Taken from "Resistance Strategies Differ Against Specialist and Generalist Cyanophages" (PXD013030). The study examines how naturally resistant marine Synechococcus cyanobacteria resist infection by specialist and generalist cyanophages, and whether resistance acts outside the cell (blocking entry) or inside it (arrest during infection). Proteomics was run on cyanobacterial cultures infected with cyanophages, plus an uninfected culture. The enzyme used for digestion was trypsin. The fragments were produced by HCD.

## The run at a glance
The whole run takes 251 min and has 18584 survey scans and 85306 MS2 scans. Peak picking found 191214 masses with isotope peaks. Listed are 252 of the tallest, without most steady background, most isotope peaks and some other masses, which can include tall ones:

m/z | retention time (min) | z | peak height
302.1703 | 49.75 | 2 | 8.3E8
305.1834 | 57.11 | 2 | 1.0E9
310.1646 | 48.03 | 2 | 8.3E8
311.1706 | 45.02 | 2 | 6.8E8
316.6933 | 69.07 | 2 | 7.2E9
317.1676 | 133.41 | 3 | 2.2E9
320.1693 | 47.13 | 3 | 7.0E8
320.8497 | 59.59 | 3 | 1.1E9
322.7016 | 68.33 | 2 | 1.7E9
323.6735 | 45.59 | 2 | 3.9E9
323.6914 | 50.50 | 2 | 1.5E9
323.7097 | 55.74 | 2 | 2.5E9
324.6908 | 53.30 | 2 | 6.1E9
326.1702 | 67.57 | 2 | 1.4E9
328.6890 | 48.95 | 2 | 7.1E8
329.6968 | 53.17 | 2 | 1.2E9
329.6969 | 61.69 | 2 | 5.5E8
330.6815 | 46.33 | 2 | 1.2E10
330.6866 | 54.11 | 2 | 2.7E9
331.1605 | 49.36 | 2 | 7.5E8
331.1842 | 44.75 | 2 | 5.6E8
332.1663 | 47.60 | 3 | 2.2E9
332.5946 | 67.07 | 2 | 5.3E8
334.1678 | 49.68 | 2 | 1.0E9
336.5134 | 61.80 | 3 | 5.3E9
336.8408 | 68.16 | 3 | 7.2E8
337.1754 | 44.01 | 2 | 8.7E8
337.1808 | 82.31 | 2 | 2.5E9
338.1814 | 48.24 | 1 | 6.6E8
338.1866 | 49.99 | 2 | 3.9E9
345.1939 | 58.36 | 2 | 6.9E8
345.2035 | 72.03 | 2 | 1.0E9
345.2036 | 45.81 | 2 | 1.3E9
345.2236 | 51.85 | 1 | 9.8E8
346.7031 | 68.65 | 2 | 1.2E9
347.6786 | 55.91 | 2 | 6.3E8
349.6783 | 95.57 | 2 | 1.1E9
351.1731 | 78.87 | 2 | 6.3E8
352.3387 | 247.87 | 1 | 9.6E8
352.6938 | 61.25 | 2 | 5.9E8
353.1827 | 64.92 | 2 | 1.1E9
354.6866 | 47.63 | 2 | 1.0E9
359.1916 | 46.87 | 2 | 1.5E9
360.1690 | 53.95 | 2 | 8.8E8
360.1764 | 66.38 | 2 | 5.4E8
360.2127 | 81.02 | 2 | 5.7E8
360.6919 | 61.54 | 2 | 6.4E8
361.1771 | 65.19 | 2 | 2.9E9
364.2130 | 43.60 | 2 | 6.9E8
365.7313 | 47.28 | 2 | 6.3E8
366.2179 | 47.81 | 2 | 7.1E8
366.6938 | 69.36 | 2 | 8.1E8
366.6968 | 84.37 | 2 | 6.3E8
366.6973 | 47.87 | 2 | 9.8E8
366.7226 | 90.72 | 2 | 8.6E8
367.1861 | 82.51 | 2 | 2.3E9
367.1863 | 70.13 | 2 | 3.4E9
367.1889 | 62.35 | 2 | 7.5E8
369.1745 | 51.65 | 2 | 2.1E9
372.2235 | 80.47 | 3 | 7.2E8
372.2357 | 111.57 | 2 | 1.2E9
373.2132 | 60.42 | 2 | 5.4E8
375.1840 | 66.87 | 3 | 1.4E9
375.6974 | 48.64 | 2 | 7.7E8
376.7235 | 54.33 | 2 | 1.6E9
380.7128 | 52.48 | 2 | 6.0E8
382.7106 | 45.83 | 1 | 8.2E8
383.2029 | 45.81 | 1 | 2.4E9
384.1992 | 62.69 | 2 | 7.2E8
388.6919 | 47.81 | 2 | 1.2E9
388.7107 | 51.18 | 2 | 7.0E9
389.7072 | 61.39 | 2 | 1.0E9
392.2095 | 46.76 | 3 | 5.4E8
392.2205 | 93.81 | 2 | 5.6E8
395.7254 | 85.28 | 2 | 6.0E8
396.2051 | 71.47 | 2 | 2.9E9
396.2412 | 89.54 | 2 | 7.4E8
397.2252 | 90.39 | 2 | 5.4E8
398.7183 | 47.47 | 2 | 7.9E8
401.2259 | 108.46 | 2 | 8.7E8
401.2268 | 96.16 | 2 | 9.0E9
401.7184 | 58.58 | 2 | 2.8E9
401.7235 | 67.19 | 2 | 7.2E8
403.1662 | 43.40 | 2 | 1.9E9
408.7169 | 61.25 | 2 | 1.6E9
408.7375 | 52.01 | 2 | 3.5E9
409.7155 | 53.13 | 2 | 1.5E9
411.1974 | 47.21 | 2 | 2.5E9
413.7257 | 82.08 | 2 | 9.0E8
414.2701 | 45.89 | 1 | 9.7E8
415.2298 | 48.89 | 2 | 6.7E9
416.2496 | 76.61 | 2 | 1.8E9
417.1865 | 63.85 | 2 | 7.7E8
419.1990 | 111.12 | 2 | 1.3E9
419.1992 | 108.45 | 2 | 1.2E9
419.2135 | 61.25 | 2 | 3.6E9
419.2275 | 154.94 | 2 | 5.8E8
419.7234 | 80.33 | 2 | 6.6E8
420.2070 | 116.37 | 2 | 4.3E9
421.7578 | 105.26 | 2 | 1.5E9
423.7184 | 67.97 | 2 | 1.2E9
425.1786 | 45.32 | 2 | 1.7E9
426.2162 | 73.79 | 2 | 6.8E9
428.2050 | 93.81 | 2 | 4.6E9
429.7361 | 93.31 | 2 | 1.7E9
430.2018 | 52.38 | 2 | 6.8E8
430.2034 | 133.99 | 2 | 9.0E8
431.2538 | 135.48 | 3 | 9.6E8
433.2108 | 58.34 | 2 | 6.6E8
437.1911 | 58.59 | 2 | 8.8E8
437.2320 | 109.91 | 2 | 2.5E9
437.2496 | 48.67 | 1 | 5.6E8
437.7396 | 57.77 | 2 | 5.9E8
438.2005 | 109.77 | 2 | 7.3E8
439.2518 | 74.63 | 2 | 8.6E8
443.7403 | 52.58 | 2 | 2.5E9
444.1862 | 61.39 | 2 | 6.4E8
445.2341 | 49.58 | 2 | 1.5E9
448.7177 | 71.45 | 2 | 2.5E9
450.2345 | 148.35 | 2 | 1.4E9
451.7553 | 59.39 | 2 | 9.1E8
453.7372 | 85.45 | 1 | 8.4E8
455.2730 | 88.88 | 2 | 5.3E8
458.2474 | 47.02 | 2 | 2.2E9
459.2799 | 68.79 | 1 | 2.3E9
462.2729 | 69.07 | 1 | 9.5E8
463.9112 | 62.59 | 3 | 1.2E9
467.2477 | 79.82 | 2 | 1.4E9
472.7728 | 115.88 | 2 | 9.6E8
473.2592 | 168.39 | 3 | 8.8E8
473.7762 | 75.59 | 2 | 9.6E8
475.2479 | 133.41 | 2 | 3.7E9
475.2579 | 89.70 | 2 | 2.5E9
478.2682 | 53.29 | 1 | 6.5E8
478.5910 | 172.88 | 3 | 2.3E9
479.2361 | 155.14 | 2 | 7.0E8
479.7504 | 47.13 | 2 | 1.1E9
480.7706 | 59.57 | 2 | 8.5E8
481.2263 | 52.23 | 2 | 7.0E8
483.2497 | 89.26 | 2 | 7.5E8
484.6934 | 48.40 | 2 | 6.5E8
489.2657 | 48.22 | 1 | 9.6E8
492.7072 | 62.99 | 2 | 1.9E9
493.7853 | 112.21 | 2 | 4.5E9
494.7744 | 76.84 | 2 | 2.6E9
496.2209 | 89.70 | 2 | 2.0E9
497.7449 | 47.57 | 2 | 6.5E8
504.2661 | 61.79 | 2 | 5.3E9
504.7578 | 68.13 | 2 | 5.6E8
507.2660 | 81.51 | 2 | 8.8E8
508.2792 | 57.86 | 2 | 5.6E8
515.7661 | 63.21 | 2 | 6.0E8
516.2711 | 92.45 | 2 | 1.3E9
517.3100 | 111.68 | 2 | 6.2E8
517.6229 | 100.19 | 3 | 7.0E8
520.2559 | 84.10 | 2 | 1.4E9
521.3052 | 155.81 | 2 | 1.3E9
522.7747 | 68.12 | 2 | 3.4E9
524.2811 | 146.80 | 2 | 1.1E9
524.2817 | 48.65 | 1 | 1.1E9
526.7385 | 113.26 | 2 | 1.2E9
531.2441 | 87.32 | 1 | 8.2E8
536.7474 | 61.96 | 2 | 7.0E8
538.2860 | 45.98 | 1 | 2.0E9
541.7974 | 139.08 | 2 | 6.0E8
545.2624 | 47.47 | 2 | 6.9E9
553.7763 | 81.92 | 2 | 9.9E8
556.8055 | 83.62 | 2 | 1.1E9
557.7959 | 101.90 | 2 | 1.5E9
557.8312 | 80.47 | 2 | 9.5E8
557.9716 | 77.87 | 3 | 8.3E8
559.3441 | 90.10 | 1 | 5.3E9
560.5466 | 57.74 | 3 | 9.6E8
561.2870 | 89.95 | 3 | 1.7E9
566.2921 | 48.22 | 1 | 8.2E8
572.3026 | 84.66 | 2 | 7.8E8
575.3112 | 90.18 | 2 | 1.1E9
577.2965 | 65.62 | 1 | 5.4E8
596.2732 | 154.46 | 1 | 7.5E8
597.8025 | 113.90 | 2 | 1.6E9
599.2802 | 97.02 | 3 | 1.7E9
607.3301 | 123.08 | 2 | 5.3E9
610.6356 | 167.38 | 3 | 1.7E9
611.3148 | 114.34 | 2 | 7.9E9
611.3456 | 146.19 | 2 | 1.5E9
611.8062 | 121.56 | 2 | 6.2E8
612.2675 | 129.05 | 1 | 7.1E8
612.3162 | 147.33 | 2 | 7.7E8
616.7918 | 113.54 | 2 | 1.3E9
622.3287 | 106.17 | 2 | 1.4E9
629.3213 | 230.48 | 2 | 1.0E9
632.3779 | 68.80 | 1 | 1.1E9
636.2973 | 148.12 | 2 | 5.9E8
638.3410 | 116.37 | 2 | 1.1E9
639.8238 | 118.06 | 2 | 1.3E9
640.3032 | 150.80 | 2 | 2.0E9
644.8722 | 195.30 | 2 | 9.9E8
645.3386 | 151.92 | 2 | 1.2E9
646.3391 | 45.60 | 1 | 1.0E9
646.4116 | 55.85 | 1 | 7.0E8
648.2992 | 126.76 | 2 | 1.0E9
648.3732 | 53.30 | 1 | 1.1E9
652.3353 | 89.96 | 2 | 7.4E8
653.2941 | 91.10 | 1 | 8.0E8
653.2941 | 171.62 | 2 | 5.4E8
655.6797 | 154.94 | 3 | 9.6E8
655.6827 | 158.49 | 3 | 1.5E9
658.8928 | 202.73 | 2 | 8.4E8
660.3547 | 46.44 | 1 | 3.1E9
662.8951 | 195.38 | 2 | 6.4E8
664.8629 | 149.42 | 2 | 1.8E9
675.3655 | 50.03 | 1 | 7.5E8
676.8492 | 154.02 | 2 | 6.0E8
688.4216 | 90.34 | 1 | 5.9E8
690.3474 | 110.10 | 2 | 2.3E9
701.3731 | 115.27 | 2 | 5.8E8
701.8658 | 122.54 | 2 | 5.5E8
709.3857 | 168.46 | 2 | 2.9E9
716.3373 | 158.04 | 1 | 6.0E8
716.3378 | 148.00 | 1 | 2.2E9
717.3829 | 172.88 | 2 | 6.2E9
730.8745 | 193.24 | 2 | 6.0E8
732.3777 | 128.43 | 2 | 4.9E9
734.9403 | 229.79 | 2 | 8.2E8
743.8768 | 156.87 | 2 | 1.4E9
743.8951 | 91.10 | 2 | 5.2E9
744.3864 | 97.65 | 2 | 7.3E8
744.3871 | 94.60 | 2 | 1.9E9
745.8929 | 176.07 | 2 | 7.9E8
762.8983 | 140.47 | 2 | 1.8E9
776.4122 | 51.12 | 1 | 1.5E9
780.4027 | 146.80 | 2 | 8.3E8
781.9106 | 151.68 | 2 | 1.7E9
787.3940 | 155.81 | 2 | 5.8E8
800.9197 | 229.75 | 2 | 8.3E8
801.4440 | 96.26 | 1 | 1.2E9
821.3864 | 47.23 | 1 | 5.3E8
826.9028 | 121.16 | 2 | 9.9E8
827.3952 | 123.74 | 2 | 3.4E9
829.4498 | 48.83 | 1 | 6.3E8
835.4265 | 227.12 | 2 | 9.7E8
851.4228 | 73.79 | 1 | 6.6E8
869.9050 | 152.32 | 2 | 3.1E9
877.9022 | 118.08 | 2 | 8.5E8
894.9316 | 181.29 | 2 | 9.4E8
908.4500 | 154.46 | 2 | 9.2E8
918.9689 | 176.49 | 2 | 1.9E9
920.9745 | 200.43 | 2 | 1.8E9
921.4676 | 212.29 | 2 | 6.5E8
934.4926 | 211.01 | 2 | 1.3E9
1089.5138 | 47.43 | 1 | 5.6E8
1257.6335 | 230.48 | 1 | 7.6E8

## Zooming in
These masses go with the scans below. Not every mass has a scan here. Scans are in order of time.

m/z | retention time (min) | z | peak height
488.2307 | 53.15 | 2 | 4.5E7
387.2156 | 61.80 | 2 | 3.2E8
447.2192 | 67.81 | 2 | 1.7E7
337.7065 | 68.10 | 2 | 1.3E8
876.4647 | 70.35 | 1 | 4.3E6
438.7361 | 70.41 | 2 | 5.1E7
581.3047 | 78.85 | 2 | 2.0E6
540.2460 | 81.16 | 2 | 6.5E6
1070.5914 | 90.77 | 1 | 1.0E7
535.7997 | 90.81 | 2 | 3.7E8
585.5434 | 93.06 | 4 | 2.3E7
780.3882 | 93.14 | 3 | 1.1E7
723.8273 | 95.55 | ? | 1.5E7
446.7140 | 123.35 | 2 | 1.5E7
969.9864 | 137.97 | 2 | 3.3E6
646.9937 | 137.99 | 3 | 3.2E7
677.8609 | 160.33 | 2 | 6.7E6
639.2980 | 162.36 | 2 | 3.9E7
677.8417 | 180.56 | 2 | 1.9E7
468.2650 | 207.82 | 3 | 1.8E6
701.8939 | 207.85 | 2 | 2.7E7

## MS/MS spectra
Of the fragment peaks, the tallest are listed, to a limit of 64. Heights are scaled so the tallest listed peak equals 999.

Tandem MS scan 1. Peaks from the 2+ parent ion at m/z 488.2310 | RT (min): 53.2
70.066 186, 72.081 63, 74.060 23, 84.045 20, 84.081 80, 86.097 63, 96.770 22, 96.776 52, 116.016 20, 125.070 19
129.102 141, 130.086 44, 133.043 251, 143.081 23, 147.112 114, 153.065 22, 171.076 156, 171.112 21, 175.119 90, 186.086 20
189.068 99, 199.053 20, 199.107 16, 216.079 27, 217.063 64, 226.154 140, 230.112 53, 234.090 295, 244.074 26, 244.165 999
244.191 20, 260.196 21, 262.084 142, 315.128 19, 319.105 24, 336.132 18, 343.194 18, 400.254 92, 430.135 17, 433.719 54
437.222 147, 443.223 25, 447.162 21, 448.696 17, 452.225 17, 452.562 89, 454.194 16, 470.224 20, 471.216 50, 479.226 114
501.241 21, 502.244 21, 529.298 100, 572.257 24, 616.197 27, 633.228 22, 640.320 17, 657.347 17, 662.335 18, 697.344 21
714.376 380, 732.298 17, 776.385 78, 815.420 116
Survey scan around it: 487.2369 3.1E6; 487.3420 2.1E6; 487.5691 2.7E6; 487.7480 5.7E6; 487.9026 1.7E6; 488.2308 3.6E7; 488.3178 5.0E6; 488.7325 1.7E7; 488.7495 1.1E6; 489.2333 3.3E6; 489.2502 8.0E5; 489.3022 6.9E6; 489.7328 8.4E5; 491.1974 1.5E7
Likeliest peptide: C[Carbamidomethyl]TGQEGVPK
ID confidence: near certain, 99%
Lower-ranked matches: none in contention
Peak assignments: 70.066 is imm(P); 72.081 is imm(V); 74.060 is imm(T); 84.045 is imm(E-H2O); 84.081 is imm(K-NH3); 129.102 is y1-H2O; 130.086 is y1-NH3; 133.043 is a1; 147.112 is y1; 186.086 is int(GQ); 226.154 is y2-H2O; 234.090 is a2; 244.074 is b2-H2O; 244.165 is y2; 262.084 is b2; 315.128 is int(GQE); 319.105 is b3; 400.254 is y4; 430.135 is b4-NH3; 447.162 is b4; 479.226 is precursor-H2O++; 529.298 is y5; 616.197 is b6-NH3; 633.228 is b6; 640.320 is y6-NH3; 657.347 is y6; 697.344 is y7-NH3; 714.376 is y7; 732.298 is b7; 815.420 is y8

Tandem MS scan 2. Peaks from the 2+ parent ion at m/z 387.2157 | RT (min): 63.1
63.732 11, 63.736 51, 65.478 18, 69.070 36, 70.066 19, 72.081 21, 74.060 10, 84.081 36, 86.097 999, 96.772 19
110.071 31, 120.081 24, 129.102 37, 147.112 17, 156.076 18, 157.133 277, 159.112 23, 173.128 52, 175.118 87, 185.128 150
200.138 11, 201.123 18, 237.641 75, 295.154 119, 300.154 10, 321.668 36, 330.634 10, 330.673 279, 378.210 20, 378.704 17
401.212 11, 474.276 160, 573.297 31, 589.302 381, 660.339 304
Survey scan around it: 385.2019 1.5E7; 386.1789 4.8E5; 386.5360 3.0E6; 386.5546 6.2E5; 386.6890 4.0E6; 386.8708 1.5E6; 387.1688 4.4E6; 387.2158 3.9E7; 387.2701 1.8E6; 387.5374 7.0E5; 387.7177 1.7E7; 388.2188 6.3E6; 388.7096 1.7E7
Likeliest peptide: IADGNKR
ID confidence: very likely, 90%
Lower-ranked matches: none in contention
Peak assignments: 84.081 is imm(K-NH3); 86.097 is imm(L/I); 157.133 is a2; 175.118 is y1; 185.128 is b2; 237.641 is y4++; 295.154 is y5++; 300.154 is b3; 321.668 is y6-H2O++; 330.673 is y6++; 378.210 is precursor-H2O++; 378.704 is precursor-NH3++; 474.276 is y4; 589.302 is y5; 660.339 is y6

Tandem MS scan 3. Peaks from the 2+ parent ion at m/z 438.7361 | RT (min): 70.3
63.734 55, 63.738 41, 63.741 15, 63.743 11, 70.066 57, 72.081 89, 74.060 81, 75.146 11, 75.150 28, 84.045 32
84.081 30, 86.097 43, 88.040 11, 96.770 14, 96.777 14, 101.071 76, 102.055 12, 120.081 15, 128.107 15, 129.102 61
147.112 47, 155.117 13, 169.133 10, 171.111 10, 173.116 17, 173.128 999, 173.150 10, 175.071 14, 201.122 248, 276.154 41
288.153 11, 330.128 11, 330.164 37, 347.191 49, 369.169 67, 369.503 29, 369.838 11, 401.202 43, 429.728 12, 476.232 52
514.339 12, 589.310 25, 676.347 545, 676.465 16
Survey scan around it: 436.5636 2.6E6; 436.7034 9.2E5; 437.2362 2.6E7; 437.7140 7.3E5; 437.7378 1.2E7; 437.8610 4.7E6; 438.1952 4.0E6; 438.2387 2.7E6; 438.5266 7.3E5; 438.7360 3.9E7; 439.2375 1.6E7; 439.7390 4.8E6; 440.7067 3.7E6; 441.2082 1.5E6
Likeliest peptide: SSLLEAEK
ID confidence: very likely, 90%
Lower-ranked matches: none in contention
Peak assignments: 84.045 is imm(E-H2O); 84.081 is imm(K-NH3); 86.097 is imm(L/I); 102.055 is imm(E); 129.102 is y1-H2O; 147.112 is y1; 175.071 is b2; 276.154 is y2; 288.153 is b3; 330.164 is y3-NH3; 347.191 is y3; 429.728 is precursor-H2O++; 476.232 is y4; 589.310 is y5

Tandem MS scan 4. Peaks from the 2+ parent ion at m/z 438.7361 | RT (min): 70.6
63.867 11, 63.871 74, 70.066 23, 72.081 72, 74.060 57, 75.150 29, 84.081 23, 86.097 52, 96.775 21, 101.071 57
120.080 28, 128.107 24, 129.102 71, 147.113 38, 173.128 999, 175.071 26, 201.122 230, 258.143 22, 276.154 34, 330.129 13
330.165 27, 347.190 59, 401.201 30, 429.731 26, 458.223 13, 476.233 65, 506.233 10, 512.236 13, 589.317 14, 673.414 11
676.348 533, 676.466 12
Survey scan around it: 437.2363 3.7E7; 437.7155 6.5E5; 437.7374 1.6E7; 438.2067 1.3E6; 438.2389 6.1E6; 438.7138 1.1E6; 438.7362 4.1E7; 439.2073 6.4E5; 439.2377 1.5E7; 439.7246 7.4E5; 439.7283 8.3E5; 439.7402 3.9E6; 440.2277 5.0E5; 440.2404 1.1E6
Same precursor as scan 3 and at about the same time. Shared peaks include that scan's b2, y1, y2, y3, y4 and y5.
Likeliest peptide: SSLLEAEK
ID confidence: very likely, 90%
Lower-ranked matches: none in contention
Peak assignments: 84.081 is imm(K-NH3); 86.097 is imm(L/I); 129.102 is y1-H2O; 147.113 is y1; 175.071 is b2; 258.143 is y2-H2O; 276.154 is y2; 330.165 is y3-NH3; 347.190 is y3; 429.731 is precursor-H2O++; 458.223 is y4-H2O; 476.233 is y4; 589.317 is y5

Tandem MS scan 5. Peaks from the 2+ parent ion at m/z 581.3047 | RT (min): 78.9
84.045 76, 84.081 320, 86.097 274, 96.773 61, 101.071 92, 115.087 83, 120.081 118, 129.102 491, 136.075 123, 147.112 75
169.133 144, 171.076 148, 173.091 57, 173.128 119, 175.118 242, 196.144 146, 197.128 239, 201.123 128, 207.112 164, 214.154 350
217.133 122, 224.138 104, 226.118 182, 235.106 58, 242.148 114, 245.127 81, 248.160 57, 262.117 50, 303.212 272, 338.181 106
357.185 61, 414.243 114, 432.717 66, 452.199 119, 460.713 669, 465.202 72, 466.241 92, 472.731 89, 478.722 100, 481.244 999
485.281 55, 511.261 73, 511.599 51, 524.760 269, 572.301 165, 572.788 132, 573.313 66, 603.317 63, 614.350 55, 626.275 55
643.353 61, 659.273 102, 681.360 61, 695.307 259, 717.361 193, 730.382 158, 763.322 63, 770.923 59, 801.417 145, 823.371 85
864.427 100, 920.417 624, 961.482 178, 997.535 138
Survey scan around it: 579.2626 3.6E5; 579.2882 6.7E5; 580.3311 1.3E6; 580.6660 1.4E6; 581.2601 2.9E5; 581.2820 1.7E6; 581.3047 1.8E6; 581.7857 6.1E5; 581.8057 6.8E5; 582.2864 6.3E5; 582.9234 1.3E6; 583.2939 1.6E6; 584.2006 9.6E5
Likeliest peptide: ISPFNANDKR
ID confidence: near certain, 99%
Lower-ranked matches: none in contention
Peak assignments: 84.081 is imm(K-NH3); 86.097 is imm(L/I); 120.081 is imm(F); 173.128 is a2; 175.118 is y1; 201.123 is b2; 303.212 is y2; 432.717 is y7++; 472.731 is y8-NH3++; 481.244 is y8++; 524.760 is y9++; 572.301 is precursor-H2O++; 572.788 is precursor-NH3++; 603.317 is y5; 659.273 is int(PFNAND); 717.361 is y6; 864.427 is y7; 961.482 is y8

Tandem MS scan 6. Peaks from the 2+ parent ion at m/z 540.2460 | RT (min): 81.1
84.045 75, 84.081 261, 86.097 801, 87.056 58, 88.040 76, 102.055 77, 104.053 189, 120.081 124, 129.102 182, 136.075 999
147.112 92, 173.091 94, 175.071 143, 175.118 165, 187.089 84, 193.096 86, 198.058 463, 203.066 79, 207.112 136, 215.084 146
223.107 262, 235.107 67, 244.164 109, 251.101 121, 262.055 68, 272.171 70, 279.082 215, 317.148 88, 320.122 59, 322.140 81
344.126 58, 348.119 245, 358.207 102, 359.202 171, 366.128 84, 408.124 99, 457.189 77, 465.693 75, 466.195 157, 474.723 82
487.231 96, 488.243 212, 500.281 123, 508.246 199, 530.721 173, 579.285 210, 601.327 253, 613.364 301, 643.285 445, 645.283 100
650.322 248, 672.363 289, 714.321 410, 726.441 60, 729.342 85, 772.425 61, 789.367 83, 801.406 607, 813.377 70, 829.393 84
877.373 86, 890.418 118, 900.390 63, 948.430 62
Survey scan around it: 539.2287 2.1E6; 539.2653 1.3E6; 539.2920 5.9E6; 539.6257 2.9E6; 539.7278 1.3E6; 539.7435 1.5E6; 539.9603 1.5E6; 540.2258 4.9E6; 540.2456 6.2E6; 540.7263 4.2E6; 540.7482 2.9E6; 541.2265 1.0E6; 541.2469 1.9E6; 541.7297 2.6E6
Likeliest peptide: MM[Oxidation]EAIESPR
ID confidence: very likely, 95%
Lower-ranked matches: none in contention
Peak assignments: 84.045 is imm(E-H2O); 86.097 is imm(L/I); 102.055 is imm(E); 104.053 is imm(M); 175.118 is y1; 215.084 is b2-CH4SO; 272.171 is y2; 279.082 is b2; 344.126 is b3-CH4SO; 348.119 is int(M[Oxidation]EA); 359.202 is y3; 408.124 is b3; 474.723 is y8++; 488.243 is y4; 508.246 is precursor-CH4SO++; 601.327 is y5; 672.363 is y6; 801.406 is y7

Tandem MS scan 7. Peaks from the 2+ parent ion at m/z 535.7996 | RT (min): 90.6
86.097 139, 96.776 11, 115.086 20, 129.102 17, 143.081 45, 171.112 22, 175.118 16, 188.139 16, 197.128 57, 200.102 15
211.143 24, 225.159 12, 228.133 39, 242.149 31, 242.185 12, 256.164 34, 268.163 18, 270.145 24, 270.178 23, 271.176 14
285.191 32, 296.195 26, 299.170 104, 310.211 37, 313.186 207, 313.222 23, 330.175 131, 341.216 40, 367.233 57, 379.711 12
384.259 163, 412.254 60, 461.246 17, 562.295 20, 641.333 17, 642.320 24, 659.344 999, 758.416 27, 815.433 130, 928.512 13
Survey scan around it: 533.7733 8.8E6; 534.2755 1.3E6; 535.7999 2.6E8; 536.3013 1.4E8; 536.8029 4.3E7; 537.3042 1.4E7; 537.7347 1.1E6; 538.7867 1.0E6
Likeliest peptide: AALGVPTGSAAR
ID confidence: near certain, 99%
Lower-ranked matches: none in contention
Peak assignments: 86.097 is imm(L/I); 115.086 is a2; 143.081 is b2; 171.112 is int(LG); 175.118 is y1; 197.128 is int(VP); 242.149 is int(ALG); 256.164 is b3; 270.178 is int(LGV); 285.191 is a4; 313.186 is b4; 330.175 is y7++; 341.216 is int(ALGV); 367.233 is int(LGVP); 379.711 is y8++; 384.259 is a5; 412.254 is b5; 461.246 is y5; 562.295 is y6; 641.333 is y7-H2O; 642.320 is y7-NH3; 659.344 is y7; 758.416 is y8; 815.433 is y9; 928.512 is y10

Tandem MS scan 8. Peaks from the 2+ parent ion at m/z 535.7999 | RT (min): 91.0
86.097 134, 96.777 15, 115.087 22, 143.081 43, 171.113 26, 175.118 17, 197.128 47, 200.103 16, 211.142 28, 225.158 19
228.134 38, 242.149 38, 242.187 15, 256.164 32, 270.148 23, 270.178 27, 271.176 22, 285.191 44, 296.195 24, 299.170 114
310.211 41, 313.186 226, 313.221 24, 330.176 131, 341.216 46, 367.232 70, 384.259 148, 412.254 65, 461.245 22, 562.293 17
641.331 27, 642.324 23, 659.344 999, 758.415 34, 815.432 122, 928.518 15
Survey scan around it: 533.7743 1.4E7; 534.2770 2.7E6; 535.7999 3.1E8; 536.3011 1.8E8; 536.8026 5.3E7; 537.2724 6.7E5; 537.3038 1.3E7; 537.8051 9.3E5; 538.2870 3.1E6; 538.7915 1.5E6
The same precursor as scan 7 and at about the same time. Recurring here: that scan's y1, y5, y6, y7, y7++, y8, y9 and y10.
Likeliest peptide: AALGVPTGSAAR
ID confidence: near certain, 99%
Lower-ranked matches: none in contention
Peak assignments: 86.097 is imm(L/I); 115.087 is a2; 143.081 is b2; 171.113 is int(LG); 175.118 is y1; 197.128 is int(VP); 242.149 is int(ALG); 256.164 is b3; 270.178 is int(LGV); 285.191 is a4; 313.186 is b4; 330.176 is y7++; 341.216 is int(ALGV); 367.232 is int(LGVP); 384.259 is a5; 412.254 is b5; 461.245 is y5; 562.293 is y6; 641.331 is y7-H2O; 642.324 is y7-NH3; 659.344 is y7; 758.415 is y8; 815.432 is y9; 928.518 is y10

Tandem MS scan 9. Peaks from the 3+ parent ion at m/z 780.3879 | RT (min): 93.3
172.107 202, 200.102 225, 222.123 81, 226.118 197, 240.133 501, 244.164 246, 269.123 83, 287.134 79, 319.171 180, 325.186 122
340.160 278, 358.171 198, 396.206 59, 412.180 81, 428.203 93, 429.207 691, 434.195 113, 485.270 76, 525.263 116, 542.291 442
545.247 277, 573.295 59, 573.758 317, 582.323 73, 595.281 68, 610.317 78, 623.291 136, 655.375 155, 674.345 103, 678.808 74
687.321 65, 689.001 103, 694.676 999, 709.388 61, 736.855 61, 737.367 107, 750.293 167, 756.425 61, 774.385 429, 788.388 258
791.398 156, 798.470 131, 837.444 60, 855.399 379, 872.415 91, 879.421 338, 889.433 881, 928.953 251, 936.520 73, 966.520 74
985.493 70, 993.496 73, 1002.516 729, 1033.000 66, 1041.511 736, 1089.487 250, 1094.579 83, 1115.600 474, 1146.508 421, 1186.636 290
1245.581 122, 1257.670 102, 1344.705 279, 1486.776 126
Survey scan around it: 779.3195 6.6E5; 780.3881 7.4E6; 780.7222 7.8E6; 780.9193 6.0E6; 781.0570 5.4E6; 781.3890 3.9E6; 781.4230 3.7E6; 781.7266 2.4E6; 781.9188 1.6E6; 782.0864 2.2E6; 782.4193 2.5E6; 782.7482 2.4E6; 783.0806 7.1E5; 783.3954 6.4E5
Likeliest peptide: EKPQVGEVVQVGPGK[Carbamidomethyl]SNDDGSR
ID confidence: likely, 70%
Lower-ranked matches: none in contention
Peak assignments: 240.133 is b2-H2O; 319.171 is y3; 325.186 is int(PQV); 434.195 is y4; 545.247 is y10++; 573.758 is y11++; 582.323 is b5; 610.317 is int(PQVGEV); 623.291 is y12++; 678.808 is y13-NH3++; 687.321 is y13++; 694.676 is y20+++; 736.855 is y14++; 750.293 is y7; 774.385 is precursor-H2O+++; 879.421 is y17++; 928.953 is y18++; 966.520 is b9; 1033.000 is y20-NH3++; 1041.511 is y20++; 1089.487 is y10; 1094.579 is b10; 1146.508 is y11; 1245.581 is y12

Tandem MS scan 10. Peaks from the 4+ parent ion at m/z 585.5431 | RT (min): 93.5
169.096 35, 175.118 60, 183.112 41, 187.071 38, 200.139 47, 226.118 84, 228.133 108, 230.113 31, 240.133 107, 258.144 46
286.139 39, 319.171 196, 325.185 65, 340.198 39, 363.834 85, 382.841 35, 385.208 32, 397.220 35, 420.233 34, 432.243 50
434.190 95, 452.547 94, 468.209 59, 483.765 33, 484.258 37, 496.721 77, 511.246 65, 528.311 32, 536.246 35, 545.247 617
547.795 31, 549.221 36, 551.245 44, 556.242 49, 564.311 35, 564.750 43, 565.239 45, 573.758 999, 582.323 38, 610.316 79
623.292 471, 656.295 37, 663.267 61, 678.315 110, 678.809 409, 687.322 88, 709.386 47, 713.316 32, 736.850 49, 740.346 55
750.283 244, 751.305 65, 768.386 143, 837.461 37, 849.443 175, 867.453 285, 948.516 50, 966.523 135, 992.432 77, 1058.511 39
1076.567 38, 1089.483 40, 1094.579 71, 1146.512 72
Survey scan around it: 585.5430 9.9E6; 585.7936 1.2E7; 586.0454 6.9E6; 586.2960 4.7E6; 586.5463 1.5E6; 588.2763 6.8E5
Likeliest peptide: EKPQVGEVVQVGPGK[Carbamidomethyl]SNDDGSR
ID confidence: likely, 70%
Lower-ranked matches: none in contention
Peak assignments: 169.096 is b3-H2O++; 175.118 is y1; 187.071 is int(GE); 200.139 is int(QV-CO); 226.118 is int(PQ); 228.133 is int(QV); 240.133 is b2-H2O; 258.144 is b2; 286.139 is int(VGE); 319.171 is y3; 325.185 is int(PQV); 340.198 is int(PGK[Carbamidomethyl]); 363.834 is y10+++; 382.841 is y11+++; 385.208 is int(VGEV); 397.220 is int(GPGK[Carbamidomethyl]); 468.209 is y8++; 483.765 is b9++; 496.721 is y9++; 511.246 is int(PQVGE); 536.246 is y10-H2O++; 545.247 is y10++; 547.795 is b10++; 549.221 is y5; 564.311 is b5-H2O; 564.750 is y11-H2O++; 565.239 is y11-NH3++; 573.758 is y11++; 582.323 is b5; 610.316 is int(PQVGEV); 623.292 is y12++; 656.295 is int(PGK[Carbamidomethyl]SND); 663.267 is y6; 678.315 is y13-H2O++; 678.809 is y13-NH3++; 687.322 is y13++; 736.850 is y14++; 768.386 is b7; 849.443 is b8-H2O; 867.453 is b8; 948.516 is b9-H2O; 966.523 is b9; 992.432 is y9; 1076.567 is b10-H2O; 1089.483 is y10; 1094.579 is b10; 1146.512 is y11

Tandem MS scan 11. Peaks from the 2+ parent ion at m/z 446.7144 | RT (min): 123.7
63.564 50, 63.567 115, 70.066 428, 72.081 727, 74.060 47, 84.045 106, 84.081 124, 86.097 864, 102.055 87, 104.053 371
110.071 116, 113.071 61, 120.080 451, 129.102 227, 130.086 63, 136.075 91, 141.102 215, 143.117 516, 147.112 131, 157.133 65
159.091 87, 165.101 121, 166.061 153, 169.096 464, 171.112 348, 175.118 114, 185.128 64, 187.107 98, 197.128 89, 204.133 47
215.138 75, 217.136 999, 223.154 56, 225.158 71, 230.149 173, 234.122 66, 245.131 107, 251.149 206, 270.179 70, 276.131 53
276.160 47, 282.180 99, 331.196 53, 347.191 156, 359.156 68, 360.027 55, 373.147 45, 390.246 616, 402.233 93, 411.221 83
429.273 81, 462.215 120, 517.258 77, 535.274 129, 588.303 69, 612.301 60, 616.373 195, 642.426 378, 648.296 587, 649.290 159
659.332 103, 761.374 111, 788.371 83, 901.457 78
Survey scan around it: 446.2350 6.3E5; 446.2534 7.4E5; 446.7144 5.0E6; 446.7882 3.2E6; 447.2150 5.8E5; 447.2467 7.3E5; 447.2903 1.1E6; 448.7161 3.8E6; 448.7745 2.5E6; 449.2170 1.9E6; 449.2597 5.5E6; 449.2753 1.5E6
Likeliest peptide: MIWDAEK
ID confidence: very likely, 95%
Lower-ranked matches: none in contention
Peak assignments: 84.045 is imm(E-H2O); 84.081 is imm(K-NH3); 86.097 is imm(L/I); 102.055 is imm(E); 104.053 is imm(M); 129.102 is y1-H2O; 130.086 is y1-NH3; 147.112 is y1; 159.091 is imm(W); 217.136 is a2; 245.131 is b2; 347.191 is y3; 373.147 is int(WDA); 462.215 is y4; 648.296 is y5; 761.374 is y6

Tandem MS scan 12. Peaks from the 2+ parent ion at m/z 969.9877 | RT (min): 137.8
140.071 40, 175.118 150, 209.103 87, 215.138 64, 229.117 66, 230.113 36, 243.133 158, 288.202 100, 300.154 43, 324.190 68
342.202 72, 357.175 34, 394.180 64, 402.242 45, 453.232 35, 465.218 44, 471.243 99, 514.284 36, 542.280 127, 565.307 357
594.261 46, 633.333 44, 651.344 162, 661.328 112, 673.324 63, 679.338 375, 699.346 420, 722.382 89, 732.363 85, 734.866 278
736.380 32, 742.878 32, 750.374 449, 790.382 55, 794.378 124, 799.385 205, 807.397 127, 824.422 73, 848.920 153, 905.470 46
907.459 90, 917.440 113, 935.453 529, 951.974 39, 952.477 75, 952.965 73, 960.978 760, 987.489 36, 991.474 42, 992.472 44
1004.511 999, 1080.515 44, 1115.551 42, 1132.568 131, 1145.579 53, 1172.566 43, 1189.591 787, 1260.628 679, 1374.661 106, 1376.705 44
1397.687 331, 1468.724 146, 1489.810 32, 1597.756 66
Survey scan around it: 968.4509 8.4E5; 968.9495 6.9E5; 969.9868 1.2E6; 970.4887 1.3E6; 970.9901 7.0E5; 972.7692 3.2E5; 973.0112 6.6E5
Likeliest peptide: ELVEAHAGQPLNDYNLR
ID confidence: near certain, 99%
Lower-ranked matches: none in contention
Peak assignments: 175.118 is y1; 209.103 is int(AH); 215.138 is a2; 229.117 is int(VE); 243.133 is b2; 288.202 is y2; 300.154 is int(VEA); 324.190 is b3-H2O; 342.202 is b3; 394.180 is int(HAGQ); 402.242 is y3; 453.232 is b4-H2O; 471.243 is b4; 514.284 is a5; 542.280 is b5; 565.307 is y4; 651.344 is a6; 661.328 is b6-H2O; 679.338 is b6; 699.346 is y12++; 722.382 is a7; 732.363 is b7-H2O; 734.866 is y13++; 750.374 is b7; 790.382 is y14-H2O++; 794.378 is y6; 799.385 is y14++; 807.397 is b8; 848.920 is y15++; 905.470 is y16++; 907.459 is y7; 917.440 is b9-H2O; 935.453 is b9; 960.978 is precursor-H2O++; 987.489 is y8-NH3; 1004.511 is y8; 1115.551 is y9-NH3; 1132.568 is y9; 1172.566 is y10-NH3; 1189.591 is y10; 1260.628 is y11; 1374.661 is b13; 1397.687 is y12; 1468.724 is y13; 1597.756 is y14

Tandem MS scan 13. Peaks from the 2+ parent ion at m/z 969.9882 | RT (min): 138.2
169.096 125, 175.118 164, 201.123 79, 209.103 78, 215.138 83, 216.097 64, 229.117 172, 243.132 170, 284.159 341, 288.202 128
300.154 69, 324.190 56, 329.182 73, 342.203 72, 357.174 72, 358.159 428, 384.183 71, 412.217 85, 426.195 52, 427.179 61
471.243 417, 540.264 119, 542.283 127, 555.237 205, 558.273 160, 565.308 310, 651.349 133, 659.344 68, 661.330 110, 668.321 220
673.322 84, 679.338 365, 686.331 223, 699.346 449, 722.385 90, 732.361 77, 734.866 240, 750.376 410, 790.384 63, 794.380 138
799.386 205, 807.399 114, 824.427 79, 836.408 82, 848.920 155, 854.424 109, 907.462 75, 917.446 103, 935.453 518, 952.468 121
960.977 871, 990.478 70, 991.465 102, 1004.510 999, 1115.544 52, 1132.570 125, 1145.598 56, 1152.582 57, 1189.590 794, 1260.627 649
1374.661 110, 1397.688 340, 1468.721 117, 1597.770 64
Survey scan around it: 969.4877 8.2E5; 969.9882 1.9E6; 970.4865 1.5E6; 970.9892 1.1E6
The same precursor as scan 12 and at about the same time. Recurring here: scan 12's y11, y12, y12++, y13, y13++, y14, y14++ and y15++.
Likeliest peptide: ELVEAHAGQPLNDYNLR
ID confidence: near certain, 99%
Lower-ranked matches: none in contention
Peak assignments: 175.118 is y1; 201.123 is int(VE-CO); 209.103 is int(AH); 215.138 is a2; 229.117 is int(VE); 243.132 is b2; 288.202 is y2; 300.154 is int(VEA); 324.190 is b3-H2O; 342.203 is b3; 471.243 is b4; 542.283 is b5; 558.273 is y9-NH3++; 565.308 is y4; 661.330 is b6-H2O; 679.338 is b6; 699.346 is y12++; 722.385 is a7; 732.361 is b7-H2O; 734.866 is y13++; 750.376 is b7; 790.384 is y14-H2O++; 794.380 is y6; 799.386 is y14++; 807.399 is b8; 848.920 is y15++; 907.462 is y7; 917.446 is b9-H2O; 935.453 is b9; 960.977 is precursor-H2O++; 1004.510 is y8; 1115.544 is y9-NH3; 1132.570 is y9; 1145.598 is b11; 1189.590 is y10; 1260.627 is y11; 1374.661 is b13; 1397.688 is y12; 1468.721 is y13; 1597.770 is y14

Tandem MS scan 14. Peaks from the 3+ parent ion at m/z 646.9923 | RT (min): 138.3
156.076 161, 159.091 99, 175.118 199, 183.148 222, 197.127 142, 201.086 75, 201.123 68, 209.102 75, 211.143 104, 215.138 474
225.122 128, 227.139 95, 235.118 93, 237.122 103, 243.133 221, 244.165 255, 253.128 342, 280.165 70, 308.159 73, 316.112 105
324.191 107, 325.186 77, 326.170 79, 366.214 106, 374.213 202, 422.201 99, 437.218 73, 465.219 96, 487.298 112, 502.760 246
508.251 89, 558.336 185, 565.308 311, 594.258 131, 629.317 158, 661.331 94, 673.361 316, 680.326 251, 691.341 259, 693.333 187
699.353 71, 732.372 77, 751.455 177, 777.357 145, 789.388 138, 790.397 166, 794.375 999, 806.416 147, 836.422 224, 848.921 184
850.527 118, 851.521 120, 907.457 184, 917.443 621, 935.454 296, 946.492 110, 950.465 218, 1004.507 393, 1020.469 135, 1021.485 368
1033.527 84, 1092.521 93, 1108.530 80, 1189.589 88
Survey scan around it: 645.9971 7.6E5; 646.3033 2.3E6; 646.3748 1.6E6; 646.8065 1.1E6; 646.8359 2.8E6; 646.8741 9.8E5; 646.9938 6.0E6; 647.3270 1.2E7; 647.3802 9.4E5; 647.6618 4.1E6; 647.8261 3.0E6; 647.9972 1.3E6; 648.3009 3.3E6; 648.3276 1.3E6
Same neutral mass as scan 12, at another charge and at about the same time. The peaks in common include scan 12's y1, y4, y6, y7, y8, y10, y12++ and y15++.
Likeliest peptide: ELVEAHAGQPLNDYNLR
ID confidence: near certain, 99%
Lower-ranked matches: none in contention
Peak assignments: 175.118 is y1; 183.148 is int(PL-CO); 201.086 is int(EA); 209.102 is int(AH); 211.143 is int(PL); 215.138 is a2; 225.122 is b2-H2O; 243.133 is b2; 324.191 is b3-H2O; 325.186 is int(PLN); 502.760 is y8++; 565.308 is y4; 661.331 is b6-H2O; 699.353 is y12++; 789.388 is b8-H2O; 794.375 is y6; 848.921 is y15++; 907.457 is y7; 917.443 is b9-H2O; 935.454 is b9; 1004.507 is y8; 1189.589 is y10

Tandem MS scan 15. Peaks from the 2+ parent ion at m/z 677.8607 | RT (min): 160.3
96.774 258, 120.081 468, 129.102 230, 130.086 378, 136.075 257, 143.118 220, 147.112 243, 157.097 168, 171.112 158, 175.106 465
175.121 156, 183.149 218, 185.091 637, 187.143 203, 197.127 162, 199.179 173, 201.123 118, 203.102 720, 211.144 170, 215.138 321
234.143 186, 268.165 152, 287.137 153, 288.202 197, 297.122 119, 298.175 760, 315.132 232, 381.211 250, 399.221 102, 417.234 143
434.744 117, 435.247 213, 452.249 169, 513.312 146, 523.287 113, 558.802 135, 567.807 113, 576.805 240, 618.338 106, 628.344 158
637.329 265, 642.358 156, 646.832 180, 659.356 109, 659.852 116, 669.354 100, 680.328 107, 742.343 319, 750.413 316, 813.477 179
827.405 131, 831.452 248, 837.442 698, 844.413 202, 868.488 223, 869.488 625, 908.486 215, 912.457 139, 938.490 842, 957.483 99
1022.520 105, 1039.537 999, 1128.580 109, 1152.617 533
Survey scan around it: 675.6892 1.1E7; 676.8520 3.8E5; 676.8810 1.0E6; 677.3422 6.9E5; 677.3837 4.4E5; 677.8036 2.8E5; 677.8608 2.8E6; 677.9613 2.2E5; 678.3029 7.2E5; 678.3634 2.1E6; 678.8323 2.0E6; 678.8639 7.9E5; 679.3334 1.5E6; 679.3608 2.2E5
Likeliest peptide: TTLTTSLNAAFSK
ID confidence: near certain, 99%
Lower-ranked matches: none in contention
Peak assignments: 120.081 is imm(F); 129.102 is y1-H2O; 130.086 is y1-NH3; 147.112 is y1; 175.106 is a2; 185.091 is b2-H2O; 187.143 is int(TL-CO); 197.127 is int(TL-H2O); 201.123 is int(SL); 203.102 is b2; 215.138 is int(TL); 234.143 is y2; 298.175 is b3-H2O; 381.211 is y3; 399.221 is b4-H2O; 417.234 is b4; 452.249 is y4; 523.287 is y5; 567.807 is y11-H2O++; 618.338 is y12-H2O++; 637.329 is y6; 669.354 is precursor-NH3++; 750.413 is y7; 837.442 is y8; 938.490 is y9; 957.483 is b10-NH3; 1022.520 is y10-NH3; 1039.537 is y10; 1152.617 is y11

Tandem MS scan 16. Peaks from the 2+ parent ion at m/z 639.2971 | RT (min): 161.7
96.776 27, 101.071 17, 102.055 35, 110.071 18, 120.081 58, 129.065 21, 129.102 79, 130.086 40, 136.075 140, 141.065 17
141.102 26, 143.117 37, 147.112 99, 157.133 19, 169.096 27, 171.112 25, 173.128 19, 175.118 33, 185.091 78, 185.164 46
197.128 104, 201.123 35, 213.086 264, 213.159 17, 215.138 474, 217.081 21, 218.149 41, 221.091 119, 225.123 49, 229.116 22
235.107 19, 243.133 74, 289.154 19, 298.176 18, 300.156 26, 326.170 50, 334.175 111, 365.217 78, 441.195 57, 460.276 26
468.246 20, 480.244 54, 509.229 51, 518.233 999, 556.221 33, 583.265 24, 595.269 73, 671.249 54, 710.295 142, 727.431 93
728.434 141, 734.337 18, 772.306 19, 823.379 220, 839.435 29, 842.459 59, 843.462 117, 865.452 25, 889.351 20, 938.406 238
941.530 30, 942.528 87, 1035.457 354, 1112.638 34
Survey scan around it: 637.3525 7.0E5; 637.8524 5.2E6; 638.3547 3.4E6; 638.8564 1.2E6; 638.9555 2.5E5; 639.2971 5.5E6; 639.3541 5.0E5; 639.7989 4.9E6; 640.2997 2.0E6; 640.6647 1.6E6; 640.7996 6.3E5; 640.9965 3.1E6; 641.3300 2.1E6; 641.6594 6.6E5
Likeliest peptide: ELPDLDDDFAK
ID confidence: near certain, 99%
Lower-ranked matches: none in contention
Peak assignments: 102.055 is a1; 120.081 is imm(F); 129.102 is y1-H2O; 130.086 is y1-NH3; 147.112 is y1; 185.091 is int(PD-CO); 201.123 is y2-NH3; 213.086 is int(PD); 215.138 is a2; 218.149 is y2; 225.123 is b2-H2O; 229.116 is int(DL); 243.133 is b2; 326.170 is int(LPD); 365.217 is y3; 441.195 is int(PDLD); 480.244 is y4; 509.229 is y9-H2O++; 518.233 is y9++; 556.221 is int(PDLDD); 595.269 is y5; 671.249 is int(PDLDDD); 710.295 is y6; 823.379 is y7; 938.406 is y8; 1035.457 is y9

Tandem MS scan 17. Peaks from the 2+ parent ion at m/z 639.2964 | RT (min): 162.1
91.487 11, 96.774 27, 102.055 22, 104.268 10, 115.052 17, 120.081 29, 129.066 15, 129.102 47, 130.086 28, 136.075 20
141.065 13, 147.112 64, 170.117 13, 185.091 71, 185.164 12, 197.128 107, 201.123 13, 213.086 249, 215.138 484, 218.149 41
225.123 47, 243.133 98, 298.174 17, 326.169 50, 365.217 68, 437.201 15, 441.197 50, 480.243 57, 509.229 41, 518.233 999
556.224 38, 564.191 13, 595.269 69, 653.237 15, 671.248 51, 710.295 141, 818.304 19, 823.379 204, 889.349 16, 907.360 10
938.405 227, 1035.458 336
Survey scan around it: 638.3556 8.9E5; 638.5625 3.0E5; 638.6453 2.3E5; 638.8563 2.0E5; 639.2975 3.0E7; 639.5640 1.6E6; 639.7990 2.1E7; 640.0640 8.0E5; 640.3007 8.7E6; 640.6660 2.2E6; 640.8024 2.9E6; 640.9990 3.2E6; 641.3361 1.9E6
Same precursor as scan 16 and at about the same time. Recurring here: scan 16's y3, y4, y5, y6, y7, y8, y9 and y9++.
Likeliest peptide: ELPDLDDDFAK
ID confidence: near certain, 99%
Lower-ranked matches: none in contention
Peak assignments: 102.055 is a1; 120.081 is imm(F); 129.102 is y1-H2O; 130.086 is y1-NH3; 147.112 is y1; 185.091 is int(PD-CO); 201.123 is y2-NH3; 213.086 is int(PD); 215.138 is a2; 218.149 is y2; 225.123 is b2-H2O; 243.133 is b2; 326.169 is int(LPD); 365.217 is y3; 437.201 is b4-H2O; 441.197 is int(PDLD); 480.243 is y4; 509.229 is y9-H2O++; 518.233 is y9++; 556.224 is int(PDLDD); 595.269 is y5; 671.248 is int(PDLDDD); 710.295 is y6; 823.379 is y7; 938.405 is y8; 1035.458 is y9

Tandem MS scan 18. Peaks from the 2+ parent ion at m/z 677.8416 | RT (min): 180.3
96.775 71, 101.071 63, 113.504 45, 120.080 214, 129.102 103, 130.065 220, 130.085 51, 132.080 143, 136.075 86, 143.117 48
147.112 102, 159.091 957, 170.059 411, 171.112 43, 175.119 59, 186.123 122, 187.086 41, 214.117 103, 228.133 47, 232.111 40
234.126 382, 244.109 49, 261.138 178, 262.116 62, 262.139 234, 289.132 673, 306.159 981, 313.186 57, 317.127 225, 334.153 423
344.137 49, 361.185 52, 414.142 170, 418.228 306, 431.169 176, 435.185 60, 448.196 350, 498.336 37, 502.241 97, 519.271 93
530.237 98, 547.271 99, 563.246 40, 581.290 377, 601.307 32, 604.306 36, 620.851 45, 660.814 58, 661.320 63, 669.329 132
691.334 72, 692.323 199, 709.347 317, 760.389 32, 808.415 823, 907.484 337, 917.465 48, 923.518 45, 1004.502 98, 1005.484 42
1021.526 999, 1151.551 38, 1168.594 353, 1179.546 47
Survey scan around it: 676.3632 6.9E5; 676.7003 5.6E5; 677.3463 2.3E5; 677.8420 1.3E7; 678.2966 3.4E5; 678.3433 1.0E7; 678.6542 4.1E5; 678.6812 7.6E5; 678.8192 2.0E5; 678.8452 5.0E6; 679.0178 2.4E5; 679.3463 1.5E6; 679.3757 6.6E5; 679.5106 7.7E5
Likeliest peptide: WFNVVQYGVDK
ID confidence: near certain, 99%
Lower-ranked matches: none in contention
Peak assignments: 101.071 is imm(Q); 120.080 is imm(F); 129.102 is y1-H2O; 130.085 is y1-NH3; 136.075 is imm(Y); 147.112 is y1; 159.091 is imm(W); 186.123 is int(NV-CO); 214.117 is int(NV); 228.133 is int(VQ); 262.116 is int(FN); 262.139 is y2; 306.159 is a2; 313.186 is int(NVV); 334.153 is b2; 361.185 is int(FNV); 418.228 is y4; 431.169 is b3-NH3; 435.185 is int(YGVD); 448.196 is b3; 530.237 is b4-NH3; 581.290 is y5; 669.329 is precursor-NH3++; 691.334 is y6-H2O; 692.323 is y6-NH3; 709.347 is y6; 808.415 is y7; 907.484 is y8; 1004.502 is y9-NH3; 1021.526 is y9; 1168.594 is y10

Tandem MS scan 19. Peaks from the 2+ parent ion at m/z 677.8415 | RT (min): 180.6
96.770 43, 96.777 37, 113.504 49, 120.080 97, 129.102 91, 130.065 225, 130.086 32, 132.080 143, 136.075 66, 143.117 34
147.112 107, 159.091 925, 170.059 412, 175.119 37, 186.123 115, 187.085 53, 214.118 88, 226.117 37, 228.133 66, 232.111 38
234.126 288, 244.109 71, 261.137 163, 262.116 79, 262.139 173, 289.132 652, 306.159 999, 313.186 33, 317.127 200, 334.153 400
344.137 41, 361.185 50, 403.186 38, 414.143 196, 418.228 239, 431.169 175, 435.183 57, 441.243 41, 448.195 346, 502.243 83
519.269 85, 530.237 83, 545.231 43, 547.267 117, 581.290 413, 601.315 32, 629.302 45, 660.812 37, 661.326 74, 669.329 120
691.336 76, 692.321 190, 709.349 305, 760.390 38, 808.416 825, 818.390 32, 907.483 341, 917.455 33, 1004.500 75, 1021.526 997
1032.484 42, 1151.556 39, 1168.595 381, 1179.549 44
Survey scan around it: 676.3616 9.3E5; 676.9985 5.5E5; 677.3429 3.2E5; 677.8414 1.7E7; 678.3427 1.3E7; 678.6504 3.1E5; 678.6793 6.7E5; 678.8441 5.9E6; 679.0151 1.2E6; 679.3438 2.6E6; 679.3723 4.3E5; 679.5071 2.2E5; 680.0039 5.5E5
Same precursor as scan 18 and at about the same time. Shared peaks include that scan's y2, y4, y5, y6, y7, y8, y9 and y10.
Likeliest peptide: WFNVVQYGVDK
ID confidence: near certain, 99%
Lower-ranked matches: none in contention
Peak assignments: 120.080 is imm(F); 129.102 is y1-H2O; 130.086 is y1-NH3; 136.075 is imm(Y); 147.112 is y1; 159.091 is imm(W); 186.123 is int(NV-CO); 214.118 is int(NV); 228.133 is int(VQ); 262.116 is int(FN); 262.139 is y2; 306.159 is a2; 313.186 is int(NVV); 334.153 is b2; 361.185 is int(FNV); 418.228 is y4; 431.169 is b3-NH3; 435.183 is int(YGVD); 441.243 is int(NVVQ); 448.195 is b3; 519.269 is a4; 530.237 is b4-NH3; 547.267 is b4; 581.290 is y5; 629.302 is b5-NH3; 669.329 is precursor-NH3++; 691.336 is y6-H2O; 692.321 is y6-NH3; 709.349 is y6; 808.416 is y7; 907.483 is y8; 1004.500 is y9-NH3; 1021.526 is y9; 1168.595 is y10

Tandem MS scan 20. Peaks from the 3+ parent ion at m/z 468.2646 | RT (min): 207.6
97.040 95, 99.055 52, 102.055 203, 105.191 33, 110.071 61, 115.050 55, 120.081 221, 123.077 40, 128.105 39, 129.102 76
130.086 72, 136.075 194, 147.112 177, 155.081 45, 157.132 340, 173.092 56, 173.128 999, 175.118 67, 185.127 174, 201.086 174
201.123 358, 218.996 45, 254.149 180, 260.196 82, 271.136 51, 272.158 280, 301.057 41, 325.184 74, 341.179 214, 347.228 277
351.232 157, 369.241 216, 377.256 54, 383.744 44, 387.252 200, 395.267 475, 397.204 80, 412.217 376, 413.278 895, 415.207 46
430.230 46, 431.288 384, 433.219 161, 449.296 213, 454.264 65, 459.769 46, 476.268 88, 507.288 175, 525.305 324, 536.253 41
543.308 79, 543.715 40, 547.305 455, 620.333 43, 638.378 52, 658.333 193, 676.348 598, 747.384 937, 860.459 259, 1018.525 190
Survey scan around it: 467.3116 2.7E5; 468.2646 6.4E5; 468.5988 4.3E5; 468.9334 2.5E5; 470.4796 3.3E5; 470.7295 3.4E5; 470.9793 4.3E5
Likeliest peptide: SLALSALAEAESLK
ID confidence: near certain, 99%
Lower-ranked matches: none in contention
Peak assignments: 102.055 is imm(E); 129.102 is y1-H2O; 130.086 is y1-NH3; 147.112 is y1; 157.132 is int(LA-CO); 173.092 is int(AE-CO); 173.128 is a2; 185.127 is int(LA); 201.086 is int(AE); 201.123 is b2; 254.149 is b3-H2O; 260.196 is y2; 272.158 is b3; 347.228 is y3; 454.264 is b5-H2O; 476.268 is y4; 525.305 is b6-H2O; 543.308 is b6; 547.305 is y5; 638.378 is b7-H2O; 658.333 is y6-H2O; 676.348 is y6; 747.384 is y7; 860.459 is y8; 1018.525 is y10

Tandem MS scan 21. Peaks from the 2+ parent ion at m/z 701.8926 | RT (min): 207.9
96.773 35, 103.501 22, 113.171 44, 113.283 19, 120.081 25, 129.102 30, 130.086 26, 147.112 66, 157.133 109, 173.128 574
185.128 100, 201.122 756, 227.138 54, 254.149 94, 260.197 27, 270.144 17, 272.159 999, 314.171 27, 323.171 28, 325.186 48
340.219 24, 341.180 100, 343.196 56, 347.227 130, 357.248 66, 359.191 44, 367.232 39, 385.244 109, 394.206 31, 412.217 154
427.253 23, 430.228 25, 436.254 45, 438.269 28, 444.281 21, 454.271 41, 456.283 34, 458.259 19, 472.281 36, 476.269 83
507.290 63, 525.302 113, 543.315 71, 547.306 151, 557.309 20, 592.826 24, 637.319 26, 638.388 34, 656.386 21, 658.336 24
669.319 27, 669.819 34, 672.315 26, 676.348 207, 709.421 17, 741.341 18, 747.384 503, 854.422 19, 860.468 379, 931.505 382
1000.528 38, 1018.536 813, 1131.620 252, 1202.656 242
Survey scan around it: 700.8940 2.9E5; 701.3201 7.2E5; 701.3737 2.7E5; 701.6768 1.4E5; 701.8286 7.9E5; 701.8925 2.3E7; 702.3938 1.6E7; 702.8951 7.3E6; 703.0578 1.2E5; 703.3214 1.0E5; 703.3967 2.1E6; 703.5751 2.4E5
Same neutral mass as scan 20, at another charge and at about the same time. Recurring here: scan 20's y2, y3, y4, y5, y6, y7, y8 and y10.
Likeliest peptide: SLALSALAEAESLK
ID confidence: near certain, 99%
Lower-ranked matches: none in contention
Peak assignments: 129.102 is y1-H2O; 130.086 is y1-NH3; 147.112 is y1; 157.133 is int(LA-CO); 173.128 is a2; 185.128 is int(LA); 201.122 is b2; 254.149 is b3-H2O; 260.197 is y2; 272.159 is b3; 314.171 is int(LAE); 343.196 is int(ALSA); 347.227 is y3; 357.248 is a4; 367.232 is b4-H2O; 385.244 is b4; 458.259 is y4-H2O; 476.269 is y4; 525.302 is b6-H2O; 543.315 is b6; 547.306 is y5; 557.309 is y11-H2O++; 592.826 is y12-H2O++; 638.388 is b7-H2O; 658.336 is y6-H2O; 676.348 is y6; 709.421 is b8-H2O; 747.384 is y7; 860.468 is y8; 931.505 is y9; 1000.528 is y10-H2O; 1018.536 is y10; 1131.620 is y11; 1202.656 is y12

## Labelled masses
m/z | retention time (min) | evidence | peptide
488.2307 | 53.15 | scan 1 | C[Carbamidomethyl]TGQEGVPK
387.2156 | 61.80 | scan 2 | IADGNKR
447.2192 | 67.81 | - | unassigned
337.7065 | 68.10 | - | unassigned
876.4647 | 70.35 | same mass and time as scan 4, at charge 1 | SSLLEAEK
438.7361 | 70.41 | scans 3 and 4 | SSLLEAEK
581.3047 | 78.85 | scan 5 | ISPFNANDKR
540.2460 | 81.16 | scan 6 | MM[Oxidation]EAIESPR
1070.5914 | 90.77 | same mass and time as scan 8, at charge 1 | AALGVPTGSAAR
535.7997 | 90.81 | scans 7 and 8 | AALGVPTGSAAR
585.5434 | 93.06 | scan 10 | EKPQVGEVVQVGPGK[Carbamidomethyl]SNDDGSR (uncertain)
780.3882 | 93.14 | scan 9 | EKPQVGEVVQVGPGK[Carbamidomethyl]SNDDGSR (uncertain)
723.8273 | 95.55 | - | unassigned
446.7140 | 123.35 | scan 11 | MIWDAEK
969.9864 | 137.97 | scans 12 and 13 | ELVEAHAGQPLNDYNLR
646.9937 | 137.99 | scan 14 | ELVEAHAGQPLNDYNLR
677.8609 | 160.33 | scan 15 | TTLTTSLNAAFSK
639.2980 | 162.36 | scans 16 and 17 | ELPDLDDDFAK
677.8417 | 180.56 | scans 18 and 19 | WFNVVQYGVDK
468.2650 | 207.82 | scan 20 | SLALSALAEAESLK
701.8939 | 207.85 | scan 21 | SLALSALAEAESLK